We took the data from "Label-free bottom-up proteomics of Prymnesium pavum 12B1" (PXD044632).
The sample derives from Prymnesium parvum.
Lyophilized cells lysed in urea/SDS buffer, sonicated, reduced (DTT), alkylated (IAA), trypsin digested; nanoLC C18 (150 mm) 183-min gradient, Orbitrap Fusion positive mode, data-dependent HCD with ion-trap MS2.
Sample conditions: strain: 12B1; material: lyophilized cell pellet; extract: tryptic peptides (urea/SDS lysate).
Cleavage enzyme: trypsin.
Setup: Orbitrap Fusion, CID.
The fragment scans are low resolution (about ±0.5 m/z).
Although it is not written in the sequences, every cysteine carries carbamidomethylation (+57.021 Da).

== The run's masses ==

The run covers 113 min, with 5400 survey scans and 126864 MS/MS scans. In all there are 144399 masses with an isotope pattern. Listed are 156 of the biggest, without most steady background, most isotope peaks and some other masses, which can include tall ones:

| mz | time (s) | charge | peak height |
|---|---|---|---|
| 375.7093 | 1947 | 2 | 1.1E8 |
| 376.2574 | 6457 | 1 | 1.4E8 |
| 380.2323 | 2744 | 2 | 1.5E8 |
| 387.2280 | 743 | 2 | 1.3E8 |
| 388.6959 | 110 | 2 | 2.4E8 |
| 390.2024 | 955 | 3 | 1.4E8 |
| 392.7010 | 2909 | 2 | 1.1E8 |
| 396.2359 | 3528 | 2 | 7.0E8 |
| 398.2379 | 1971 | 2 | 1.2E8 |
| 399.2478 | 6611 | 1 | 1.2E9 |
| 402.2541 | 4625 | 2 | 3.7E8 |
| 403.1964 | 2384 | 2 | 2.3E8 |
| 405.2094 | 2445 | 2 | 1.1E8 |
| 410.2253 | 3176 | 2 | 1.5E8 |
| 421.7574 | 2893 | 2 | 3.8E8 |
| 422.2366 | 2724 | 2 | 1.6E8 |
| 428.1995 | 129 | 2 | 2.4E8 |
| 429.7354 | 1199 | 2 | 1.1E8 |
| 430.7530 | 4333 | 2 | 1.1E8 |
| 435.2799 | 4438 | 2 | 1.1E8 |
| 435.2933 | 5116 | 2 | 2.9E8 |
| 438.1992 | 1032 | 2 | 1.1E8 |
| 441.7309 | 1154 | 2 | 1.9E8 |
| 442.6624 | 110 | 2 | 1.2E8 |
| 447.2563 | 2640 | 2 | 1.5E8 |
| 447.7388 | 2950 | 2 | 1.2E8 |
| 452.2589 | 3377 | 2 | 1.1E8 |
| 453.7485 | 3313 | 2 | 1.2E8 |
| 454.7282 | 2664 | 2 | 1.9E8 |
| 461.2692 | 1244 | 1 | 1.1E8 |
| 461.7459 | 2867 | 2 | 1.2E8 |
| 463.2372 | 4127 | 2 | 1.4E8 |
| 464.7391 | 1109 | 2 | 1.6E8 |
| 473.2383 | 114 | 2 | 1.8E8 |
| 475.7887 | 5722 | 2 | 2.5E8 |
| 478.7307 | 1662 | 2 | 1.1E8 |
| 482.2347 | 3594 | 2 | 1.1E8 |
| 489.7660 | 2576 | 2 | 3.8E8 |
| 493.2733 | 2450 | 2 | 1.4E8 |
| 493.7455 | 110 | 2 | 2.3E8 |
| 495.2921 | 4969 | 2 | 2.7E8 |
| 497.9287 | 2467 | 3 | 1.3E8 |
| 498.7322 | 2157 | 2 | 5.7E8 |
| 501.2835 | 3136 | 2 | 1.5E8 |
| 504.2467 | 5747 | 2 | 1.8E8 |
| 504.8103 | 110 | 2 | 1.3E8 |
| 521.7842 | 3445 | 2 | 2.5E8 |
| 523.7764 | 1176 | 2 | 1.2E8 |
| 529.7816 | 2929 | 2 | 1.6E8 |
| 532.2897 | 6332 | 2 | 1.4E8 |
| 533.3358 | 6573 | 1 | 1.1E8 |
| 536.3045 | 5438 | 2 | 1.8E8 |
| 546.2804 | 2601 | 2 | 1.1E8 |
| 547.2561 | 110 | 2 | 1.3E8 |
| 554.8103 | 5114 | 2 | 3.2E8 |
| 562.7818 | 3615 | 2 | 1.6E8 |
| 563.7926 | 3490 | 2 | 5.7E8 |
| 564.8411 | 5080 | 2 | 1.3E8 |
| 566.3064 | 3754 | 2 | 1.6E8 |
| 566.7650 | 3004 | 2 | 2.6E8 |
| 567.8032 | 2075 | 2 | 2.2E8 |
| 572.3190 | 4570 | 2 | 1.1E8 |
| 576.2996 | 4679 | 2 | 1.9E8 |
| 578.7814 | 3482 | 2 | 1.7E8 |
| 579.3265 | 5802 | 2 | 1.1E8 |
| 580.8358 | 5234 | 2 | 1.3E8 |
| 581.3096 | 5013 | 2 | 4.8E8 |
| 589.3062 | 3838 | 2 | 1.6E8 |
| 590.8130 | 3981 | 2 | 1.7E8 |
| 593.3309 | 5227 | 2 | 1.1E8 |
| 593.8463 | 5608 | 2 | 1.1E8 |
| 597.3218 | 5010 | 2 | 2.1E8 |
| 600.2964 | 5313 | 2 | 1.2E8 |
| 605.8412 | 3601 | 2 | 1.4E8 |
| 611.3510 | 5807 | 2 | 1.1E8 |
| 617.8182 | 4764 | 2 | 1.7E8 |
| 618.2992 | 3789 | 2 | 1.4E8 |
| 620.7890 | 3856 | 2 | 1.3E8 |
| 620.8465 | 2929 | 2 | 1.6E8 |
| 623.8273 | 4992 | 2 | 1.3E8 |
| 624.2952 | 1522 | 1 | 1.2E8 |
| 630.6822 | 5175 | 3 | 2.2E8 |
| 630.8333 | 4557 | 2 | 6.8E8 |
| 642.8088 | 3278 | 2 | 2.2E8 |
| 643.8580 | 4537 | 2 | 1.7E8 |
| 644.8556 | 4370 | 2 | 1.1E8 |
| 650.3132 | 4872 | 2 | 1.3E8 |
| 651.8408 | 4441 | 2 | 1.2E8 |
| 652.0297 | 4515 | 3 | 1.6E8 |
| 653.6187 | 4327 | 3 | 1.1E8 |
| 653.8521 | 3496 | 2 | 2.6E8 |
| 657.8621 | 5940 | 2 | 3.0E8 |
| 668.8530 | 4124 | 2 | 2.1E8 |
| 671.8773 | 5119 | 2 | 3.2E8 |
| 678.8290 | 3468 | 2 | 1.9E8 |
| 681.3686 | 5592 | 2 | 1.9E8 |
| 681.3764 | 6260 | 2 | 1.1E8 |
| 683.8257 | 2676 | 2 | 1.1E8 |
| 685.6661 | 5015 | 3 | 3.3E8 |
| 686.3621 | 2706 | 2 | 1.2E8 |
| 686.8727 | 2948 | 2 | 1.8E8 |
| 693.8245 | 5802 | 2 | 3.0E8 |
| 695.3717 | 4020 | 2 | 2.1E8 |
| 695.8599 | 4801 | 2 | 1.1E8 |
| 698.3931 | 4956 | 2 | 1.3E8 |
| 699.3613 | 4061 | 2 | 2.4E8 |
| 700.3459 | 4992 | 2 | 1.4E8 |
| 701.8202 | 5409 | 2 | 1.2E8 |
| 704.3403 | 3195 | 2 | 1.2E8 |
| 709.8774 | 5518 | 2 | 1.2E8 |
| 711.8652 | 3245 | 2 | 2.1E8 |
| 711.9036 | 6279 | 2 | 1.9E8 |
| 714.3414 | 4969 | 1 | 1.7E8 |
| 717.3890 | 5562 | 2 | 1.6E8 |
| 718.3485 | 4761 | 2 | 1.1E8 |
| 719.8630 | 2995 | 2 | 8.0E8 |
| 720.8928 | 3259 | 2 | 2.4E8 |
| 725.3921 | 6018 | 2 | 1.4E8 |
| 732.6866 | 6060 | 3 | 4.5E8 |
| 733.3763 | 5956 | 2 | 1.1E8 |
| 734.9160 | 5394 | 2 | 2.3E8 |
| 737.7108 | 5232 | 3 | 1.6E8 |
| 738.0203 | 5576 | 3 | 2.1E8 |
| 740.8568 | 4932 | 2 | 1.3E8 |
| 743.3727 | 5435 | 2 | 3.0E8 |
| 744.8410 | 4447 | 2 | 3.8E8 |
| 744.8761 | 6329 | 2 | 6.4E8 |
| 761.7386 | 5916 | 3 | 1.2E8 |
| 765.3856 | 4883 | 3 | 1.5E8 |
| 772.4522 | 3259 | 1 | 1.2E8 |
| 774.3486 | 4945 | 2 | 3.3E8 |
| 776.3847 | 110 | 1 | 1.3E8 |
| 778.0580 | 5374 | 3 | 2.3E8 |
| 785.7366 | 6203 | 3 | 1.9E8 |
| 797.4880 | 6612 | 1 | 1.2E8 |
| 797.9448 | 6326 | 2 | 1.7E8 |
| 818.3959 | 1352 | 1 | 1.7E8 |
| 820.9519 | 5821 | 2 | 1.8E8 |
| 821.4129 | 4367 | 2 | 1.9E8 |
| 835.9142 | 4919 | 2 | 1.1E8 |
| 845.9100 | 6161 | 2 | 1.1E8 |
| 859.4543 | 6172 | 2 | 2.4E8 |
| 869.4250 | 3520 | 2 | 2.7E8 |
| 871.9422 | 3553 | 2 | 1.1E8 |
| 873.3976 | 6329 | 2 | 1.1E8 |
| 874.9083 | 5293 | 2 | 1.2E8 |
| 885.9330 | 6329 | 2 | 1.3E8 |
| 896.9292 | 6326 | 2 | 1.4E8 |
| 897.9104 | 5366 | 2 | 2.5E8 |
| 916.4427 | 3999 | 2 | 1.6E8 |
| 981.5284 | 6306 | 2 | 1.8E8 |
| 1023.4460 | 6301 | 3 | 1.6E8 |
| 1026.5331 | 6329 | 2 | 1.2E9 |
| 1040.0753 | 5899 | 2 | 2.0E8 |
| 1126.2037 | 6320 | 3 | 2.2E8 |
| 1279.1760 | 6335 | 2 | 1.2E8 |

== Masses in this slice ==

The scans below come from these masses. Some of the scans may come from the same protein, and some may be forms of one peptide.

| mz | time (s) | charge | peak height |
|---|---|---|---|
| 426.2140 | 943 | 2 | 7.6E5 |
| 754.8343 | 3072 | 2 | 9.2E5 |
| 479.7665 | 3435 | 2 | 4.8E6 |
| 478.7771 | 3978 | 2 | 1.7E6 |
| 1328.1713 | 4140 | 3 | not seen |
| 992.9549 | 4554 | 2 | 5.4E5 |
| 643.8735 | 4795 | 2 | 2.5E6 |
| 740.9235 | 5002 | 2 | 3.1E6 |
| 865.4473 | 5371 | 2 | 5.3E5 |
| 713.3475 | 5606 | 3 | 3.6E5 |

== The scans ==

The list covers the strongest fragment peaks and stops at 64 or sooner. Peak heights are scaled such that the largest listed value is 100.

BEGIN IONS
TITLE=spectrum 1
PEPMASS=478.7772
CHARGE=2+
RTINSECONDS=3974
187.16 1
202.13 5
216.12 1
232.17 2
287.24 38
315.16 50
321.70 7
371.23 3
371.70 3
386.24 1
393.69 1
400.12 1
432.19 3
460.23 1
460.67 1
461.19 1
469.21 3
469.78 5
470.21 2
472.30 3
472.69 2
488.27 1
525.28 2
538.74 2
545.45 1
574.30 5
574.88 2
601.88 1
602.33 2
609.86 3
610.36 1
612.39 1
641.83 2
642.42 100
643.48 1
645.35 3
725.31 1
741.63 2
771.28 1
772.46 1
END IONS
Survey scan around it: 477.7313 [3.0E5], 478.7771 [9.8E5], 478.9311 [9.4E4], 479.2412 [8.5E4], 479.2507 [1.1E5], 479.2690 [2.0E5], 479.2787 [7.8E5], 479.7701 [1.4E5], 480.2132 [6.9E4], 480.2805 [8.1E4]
Identified fragments:
- 232.17: y2
- 432.19: y4
- 642.42: y6
- 321.70: y6(2+)
- 202.13: b3
- 315.16: b4
- 287.24: a4
- 469.78: p-18(2+)
- 643.48: y6+i
Hits:
- SGGIPISIGR 0.99

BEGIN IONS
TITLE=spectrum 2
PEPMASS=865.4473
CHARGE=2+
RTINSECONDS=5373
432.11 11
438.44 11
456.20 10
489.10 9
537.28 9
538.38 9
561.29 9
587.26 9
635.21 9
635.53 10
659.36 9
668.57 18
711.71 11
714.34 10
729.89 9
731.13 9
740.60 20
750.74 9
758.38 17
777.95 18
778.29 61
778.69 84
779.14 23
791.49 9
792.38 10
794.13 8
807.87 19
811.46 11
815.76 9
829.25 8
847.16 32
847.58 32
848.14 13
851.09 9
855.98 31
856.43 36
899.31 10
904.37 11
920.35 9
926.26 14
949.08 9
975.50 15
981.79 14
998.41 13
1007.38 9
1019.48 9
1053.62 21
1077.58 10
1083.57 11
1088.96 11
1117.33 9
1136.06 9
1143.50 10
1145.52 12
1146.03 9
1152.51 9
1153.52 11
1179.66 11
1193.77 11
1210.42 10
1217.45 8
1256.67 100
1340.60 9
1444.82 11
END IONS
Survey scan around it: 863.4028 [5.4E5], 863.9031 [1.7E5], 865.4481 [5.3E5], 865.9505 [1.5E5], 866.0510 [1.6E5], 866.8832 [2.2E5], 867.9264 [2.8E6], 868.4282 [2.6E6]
Identified fragments:
- 432.11: y3
- 561.29: y4
- 791.49: y6
- 904.37: y7
- 975.50: y8
- 1256.67: y11
- 1444.82: y13
- 1340.60: y12-17
- 456.20: b5-18
- 856.43: p-18(2+)
Hits:
- ATISTPIAALTEEEQR 0.99

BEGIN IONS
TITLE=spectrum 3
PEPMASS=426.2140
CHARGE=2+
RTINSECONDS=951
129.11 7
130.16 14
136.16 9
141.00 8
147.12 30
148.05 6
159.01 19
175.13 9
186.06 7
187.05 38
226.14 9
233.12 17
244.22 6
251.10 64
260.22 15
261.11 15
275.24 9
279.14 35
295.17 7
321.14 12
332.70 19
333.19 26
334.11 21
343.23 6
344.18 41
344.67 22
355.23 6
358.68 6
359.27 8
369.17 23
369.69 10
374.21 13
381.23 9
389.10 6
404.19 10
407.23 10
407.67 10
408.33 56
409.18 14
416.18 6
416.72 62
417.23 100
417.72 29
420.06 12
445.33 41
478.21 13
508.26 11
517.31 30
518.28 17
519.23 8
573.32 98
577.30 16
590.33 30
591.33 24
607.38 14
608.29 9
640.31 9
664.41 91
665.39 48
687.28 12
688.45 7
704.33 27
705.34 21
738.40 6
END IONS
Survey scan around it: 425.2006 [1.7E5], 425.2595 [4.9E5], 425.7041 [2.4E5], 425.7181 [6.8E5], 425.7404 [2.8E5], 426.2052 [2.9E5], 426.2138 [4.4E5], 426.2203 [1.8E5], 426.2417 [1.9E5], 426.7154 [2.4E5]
Identified fragments:
- 147.12: y1
- 275.24: y2
- 374.21: y3
- 445.33: y4
- 573.32: y5
- 279.14: b2
- 407.23: b3
- 478.21: b4
- 577.30: b5
- 129.11: y1-18
- 389.10: b3-18
- 687.28: b6-18
- 251.10: a2
- 417.23: p-18(2+)
- 136.16: imm. Y
Hits:
- DYQAVQK 0.99

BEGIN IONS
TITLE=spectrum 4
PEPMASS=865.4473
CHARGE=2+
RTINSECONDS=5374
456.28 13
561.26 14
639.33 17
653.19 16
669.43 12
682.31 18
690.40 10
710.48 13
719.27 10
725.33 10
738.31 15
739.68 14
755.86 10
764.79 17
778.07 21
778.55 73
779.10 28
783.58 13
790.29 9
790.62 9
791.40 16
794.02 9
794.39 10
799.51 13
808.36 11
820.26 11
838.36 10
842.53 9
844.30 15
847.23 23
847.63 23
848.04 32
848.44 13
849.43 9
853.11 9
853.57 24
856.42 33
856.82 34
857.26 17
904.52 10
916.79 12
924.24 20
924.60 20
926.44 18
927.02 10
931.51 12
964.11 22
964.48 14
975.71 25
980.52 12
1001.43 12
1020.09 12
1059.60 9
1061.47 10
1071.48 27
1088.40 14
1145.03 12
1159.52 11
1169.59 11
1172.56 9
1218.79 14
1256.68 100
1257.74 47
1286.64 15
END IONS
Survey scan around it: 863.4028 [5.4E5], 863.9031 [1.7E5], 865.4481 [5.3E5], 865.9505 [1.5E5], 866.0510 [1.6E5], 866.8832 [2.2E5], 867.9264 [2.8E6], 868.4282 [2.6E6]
The same precursor as scan 2 and at about the same time. Shared peaks include scan 2's y4, y6, y7 and y11.
Identified fragments:
- 561.26: y4
- 690.40: y5
- 791.40: y6
- 904.52: y7
- 1159.52: y10
- 1256.68: y11
- 1169.59: b12
- 456.28: b5-18
- 856.82: p-18(2+)
- 1257.74: y11+i
Hits:
- ATISTPIAALTEEEQR 0.99

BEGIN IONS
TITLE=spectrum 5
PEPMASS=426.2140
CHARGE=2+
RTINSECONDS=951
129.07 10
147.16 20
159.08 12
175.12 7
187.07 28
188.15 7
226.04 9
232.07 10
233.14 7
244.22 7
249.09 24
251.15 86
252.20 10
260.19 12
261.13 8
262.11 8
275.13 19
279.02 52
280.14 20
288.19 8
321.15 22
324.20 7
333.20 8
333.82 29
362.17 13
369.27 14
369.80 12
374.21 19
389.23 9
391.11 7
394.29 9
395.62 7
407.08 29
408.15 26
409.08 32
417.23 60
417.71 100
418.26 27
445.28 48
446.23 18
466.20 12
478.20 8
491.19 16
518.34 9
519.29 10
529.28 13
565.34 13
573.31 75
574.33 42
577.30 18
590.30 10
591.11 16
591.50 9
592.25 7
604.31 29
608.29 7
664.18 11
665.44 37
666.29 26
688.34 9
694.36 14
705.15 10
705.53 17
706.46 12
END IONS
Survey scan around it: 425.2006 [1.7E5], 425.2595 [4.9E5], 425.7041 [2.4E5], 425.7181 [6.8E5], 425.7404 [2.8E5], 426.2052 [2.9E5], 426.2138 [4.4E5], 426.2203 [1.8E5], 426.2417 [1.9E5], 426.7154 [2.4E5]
Same precursor as scan 3 and at about the same time. The peaks in common include scan 3's b3, b4, b5, y1, y2, y3, y4 and y5.
Identified fragments:
- 147.16: y1
- 275.13: y2
- 374.21: y3
- 445.28: y4
- 573.31: y5
- 279.02: b2
- 407.08: b3
- 478.20: b4
- 577.30: b5
- 129.07: y1-18
- 389.23: b3-18
- 688.34: b6-17
- 251.15: a2
- 417.23: p-18(2+)
- 446.23: y4+i
Hits:
- DYQAVQK 0.95

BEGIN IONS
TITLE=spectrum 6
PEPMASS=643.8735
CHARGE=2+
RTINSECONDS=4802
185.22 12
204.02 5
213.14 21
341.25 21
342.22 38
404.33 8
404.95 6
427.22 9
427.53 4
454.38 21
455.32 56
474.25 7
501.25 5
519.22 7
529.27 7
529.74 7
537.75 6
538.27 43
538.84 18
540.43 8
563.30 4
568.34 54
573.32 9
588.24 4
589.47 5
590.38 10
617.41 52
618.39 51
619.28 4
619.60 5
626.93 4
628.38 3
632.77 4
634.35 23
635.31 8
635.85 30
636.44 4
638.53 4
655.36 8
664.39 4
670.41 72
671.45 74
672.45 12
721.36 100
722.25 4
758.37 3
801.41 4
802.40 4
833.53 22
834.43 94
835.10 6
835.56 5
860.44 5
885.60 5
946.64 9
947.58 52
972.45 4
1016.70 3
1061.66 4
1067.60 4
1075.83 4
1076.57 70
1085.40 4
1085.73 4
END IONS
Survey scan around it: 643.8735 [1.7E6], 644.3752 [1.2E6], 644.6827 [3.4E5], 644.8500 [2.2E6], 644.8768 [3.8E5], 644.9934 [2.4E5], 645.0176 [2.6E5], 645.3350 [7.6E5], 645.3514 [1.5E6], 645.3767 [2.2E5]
Identified fragments:
- 573.32: y6
- 670.41: y7
- 833.53: y8
- 946.64: y9
- 538.27: y10(2+)
- 213.14: b2
- 341.25: b3
- 454.38: b4
- 617.41: b5
- 185.22: a2
- 589.47: a5
- 635.85: p-17(2+)
Hits:
- LVQLYPGLANAK 0.90

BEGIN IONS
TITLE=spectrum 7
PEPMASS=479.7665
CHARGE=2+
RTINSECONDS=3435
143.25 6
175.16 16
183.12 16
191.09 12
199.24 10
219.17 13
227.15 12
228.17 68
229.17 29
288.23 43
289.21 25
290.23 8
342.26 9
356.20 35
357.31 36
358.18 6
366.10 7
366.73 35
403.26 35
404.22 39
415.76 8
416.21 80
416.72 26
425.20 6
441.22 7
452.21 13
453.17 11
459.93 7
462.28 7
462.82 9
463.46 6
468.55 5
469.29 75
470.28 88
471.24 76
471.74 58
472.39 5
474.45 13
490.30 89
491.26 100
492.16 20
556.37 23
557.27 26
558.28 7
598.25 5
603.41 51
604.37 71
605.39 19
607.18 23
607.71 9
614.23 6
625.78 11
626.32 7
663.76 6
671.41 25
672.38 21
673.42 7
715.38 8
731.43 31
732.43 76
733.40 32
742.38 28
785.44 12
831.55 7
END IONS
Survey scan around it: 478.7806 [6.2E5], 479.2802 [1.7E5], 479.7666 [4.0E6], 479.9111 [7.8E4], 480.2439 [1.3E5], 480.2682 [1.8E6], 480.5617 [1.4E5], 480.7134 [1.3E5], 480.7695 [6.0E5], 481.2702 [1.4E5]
Identified fragments: -
Hits: none found

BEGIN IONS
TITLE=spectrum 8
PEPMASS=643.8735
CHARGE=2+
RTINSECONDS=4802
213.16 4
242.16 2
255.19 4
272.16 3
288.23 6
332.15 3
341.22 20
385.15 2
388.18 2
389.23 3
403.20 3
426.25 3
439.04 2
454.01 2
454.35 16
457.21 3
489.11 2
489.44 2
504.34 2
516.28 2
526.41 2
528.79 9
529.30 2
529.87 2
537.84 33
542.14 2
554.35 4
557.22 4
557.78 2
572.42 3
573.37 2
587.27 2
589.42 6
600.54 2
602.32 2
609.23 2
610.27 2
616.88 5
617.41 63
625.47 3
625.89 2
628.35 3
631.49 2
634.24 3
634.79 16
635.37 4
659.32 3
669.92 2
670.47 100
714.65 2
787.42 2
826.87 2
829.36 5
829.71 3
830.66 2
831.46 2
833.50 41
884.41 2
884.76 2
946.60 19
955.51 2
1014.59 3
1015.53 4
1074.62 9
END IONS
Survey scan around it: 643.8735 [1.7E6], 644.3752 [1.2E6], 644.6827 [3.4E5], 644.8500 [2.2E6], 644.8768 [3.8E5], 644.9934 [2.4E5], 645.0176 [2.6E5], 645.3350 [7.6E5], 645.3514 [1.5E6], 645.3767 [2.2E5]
Same precursor as scan 6 and at about the same time. Recurring here: that scan's b2, b3, b4, b5, y7, y8, y9 and y10(2+).
Identified fragments:
- 332.15: y3
- 403.20: y4
- 670.47: y7
- 833.50: y8
- 946.60: y9
- 1074.62: y10
- 537.84: y10(2+)
- 213.16: b2
- 341.22: b3
- 454.35: b4
- 617.41: b5
- 589.42: a5
- 634.79: p-18(2+)
Hits:
- LVQLYPGLANAK 0.99

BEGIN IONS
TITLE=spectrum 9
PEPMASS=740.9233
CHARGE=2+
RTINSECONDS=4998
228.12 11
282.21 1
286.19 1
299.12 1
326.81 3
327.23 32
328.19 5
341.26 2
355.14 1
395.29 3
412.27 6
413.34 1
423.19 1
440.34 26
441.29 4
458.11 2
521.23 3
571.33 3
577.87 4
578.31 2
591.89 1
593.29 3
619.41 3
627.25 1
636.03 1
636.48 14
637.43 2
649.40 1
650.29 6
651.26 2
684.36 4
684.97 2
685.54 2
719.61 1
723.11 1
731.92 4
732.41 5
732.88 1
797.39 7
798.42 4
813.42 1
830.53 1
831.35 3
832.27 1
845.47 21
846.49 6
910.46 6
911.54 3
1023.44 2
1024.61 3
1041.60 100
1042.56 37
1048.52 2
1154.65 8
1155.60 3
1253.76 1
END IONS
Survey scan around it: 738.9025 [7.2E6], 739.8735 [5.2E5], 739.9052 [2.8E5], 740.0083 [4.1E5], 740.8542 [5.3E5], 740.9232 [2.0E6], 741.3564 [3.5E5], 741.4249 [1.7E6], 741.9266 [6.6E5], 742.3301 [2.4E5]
Identified fragments:
- 845.47: y8
- 1041.60: y10
- 521.23: y10(2+)
- 1154.65: y11
- 577.87: y11(2+)
- 684.36: y13(2+)
- 228.12: b2
- 327.23: b3
- 440.34: b4
- 636.48: b6
- 1024.61: y10-17
- 619.41: b6-17
- 412.27: a4
- 731.92: p-18(2+)
- 441.29: b4+i
- 637.43: b6+i
- 846.49: y8+i
- 1042.56: y10+i
- 1155.60: y11+i
Hits:
- INVLPVPAQSLSSR 0.90

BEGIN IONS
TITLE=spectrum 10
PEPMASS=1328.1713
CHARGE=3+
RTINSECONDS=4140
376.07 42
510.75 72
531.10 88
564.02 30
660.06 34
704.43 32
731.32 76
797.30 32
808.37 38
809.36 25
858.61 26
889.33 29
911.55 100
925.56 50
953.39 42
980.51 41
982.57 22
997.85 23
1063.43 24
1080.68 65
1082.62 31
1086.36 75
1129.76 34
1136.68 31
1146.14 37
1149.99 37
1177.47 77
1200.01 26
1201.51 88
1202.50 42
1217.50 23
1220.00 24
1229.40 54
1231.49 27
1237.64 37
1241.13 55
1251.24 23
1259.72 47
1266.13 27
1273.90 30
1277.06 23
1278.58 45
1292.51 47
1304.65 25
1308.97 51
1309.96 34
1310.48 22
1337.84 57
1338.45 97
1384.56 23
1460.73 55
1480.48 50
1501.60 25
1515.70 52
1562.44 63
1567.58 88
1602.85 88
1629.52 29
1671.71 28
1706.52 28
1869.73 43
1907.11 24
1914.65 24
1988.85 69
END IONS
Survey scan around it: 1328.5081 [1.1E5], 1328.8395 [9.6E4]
Identified fragments:
- 531.10: y5
- 731.32: y7
- 1063.43: y10
- 1177.47: y11
- 1278.58: y12
- 1567.58: y14
- 1869.73: y18
- 1562.44: b13
- 1706.52: b15
- 911.55: b16(2+)
- 1460.73: b26(2+)
Hits:
- SSLVNDHVCDCCDGSDEYSSGAECTNTCAAEGEVAR 0.90

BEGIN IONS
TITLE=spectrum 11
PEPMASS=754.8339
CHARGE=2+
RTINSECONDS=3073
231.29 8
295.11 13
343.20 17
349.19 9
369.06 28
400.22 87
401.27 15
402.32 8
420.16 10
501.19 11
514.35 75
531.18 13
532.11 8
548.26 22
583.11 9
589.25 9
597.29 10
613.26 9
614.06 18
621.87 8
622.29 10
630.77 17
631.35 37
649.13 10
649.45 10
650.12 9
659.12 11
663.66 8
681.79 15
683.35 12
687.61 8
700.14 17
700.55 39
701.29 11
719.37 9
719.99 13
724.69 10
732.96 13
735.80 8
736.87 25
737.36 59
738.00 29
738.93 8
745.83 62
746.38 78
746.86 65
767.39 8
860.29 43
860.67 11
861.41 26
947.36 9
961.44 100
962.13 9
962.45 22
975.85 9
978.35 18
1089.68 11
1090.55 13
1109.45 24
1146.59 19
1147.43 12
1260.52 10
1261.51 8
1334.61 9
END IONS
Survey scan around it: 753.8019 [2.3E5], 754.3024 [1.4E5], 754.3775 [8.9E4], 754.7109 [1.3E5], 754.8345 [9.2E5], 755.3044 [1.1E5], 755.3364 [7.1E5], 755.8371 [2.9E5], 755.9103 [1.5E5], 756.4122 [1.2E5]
Identified fragments:
- 343.20: y3
- 400.22: y4
- 514.35: y5
- 700.55: y6
- 860.29: y7
- 961.44: y8
- 1146.59: y10
- 1260.52: y11
- 630.77: y11(2+)
- 420.16: b4
- 548.26: b5
- 649.45: b6
- 1109.45: b9
- 1334.61: b12
- 683.35: y6-17
- 531.18: b5-17
- 978.35: b8-17
- 745.83: p-18(2+)
- 401.27: y4+i
- 1147.43: y10+i
- 1261.51: y11+i
Hits:
- FTNGQTCWNGPAR 0.99

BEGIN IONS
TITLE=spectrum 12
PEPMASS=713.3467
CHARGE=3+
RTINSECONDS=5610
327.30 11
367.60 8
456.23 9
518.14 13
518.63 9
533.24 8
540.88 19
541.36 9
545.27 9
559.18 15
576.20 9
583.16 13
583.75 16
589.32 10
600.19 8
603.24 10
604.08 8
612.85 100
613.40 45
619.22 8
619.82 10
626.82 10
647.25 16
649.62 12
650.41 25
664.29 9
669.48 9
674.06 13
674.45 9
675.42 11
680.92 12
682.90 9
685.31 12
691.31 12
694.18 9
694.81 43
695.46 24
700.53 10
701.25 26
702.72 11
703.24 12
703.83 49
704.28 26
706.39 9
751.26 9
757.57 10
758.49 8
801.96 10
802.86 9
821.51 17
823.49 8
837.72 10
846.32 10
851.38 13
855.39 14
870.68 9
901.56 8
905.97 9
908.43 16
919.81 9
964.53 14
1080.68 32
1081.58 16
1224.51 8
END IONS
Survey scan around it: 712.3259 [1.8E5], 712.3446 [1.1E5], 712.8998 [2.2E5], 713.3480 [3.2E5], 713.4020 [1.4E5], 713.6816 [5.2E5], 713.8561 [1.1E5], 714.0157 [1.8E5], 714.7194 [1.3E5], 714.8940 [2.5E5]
Identified fragments:
- 518.14: y5
- 647.25: y6
- 821.51: y8
- 908.43: y9
- 855.39: y16(2+)
- 905.97: y17(2+)
- 823.49: b8
- 559.18: b10(2+)
- 702.72: b13(2+)
- 801.96: b15-18(2+)
- 901.56: b17-18(2+)
- 846.32: b16(2+) or y16-18(2+)
Hits:
- VDLTAGEHFFLSSSEAQTAK 0.98

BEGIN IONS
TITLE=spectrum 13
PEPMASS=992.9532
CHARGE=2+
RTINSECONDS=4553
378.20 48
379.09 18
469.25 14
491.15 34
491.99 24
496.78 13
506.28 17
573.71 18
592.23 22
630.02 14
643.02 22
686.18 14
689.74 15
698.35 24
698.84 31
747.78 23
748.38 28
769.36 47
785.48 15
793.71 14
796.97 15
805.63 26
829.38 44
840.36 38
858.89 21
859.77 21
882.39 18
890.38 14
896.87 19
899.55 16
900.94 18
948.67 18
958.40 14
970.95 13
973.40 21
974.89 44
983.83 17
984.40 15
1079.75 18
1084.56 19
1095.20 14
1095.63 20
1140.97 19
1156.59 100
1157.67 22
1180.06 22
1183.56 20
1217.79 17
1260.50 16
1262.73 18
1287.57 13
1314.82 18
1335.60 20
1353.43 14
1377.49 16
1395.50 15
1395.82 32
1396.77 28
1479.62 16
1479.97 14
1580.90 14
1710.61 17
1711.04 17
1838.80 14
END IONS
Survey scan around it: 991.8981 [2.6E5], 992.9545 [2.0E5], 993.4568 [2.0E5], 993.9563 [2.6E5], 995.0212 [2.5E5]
Identified fragments:
- 506.28: y4
- 829.38: y7
- 1183.56: y10
- 592.23: y10(2+)
- 1395.82: y12
- 698.84: y12(2+)
- 747.78: y13(2+)
- 805.63: y14(2+)
- 491.15: b4
- 958.40: b8
- 1156.59: b10
- 1479.62: b13
- 1838.80: b16
- 983.83: p-18(2+)
- 1157.67: b10+i
- 1396.77: y12+i
Hits:
- [Acetyl]-AFDDVPDRPTPPETEEK 0.95

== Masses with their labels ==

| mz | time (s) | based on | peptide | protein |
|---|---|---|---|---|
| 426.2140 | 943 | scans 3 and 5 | DYQAVQK | isoleucine--tRNA ligase (A0AB34JWM9) |
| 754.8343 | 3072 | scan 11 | FTNGQTCWNGPAR | Glucosidase 2 subunit beta (A0AB34JAX5) |
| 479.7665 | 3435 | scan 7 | not assigned | - |
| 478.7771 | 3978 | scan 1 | SGGIPISIGR | Glucosidase 2 subunit beta (A0AB34JAX5) |
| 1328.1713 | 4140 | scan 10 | SSLVNDHVCDCCDGSDEYSSGAECTNTCAAEGEVAR | Glucosidase 2 subunit beta (A0AB34JAX5) |
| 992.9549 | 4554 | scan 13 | [Acetyl]-AFDDVPDRPTPPETEEK | isoleucine--tRNA ligase (A0AB34JWM9) |
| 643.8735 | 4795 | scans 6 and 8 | LVQLYPGLANAK | isoleucine--tRNA ligase (A0AB34JWM9) |
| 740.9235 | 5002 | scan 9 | INVLPVPAQSLSSR | isoleucine--tRNA ligase (A0AB34JWM9) |
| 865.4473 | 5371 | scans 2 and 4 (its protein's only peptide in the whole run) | ATISTPIAALTEEEQR | EF-hand domain-containing protein (A0AB34JD06) (rests on one peptide) |
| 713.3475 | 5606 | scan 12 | VDLTAGEHFFLSSSEAQTAK | isoleucine--tRNA ligase (A0AB34JWM9) |

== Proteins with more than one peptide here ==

- Scans 1, 10 and 11: 3 peptides of Glucosidase 2 subunit beta (AB1Y20_003050, A0AB34JAX5). These scans cover residues 97-132, 577-586 and 601-613 of its 670 residues.
- Scans 3, 5, 6, 8, 9, 12 and 13: 5 peptides of isoleucine--tRNA ligase (AB1Y20_019694, A0AB34JWM9). These scans cover residues 2-18, 264-275, 919-925, 1044-1057 and 1146-1165 of its 1167 residues.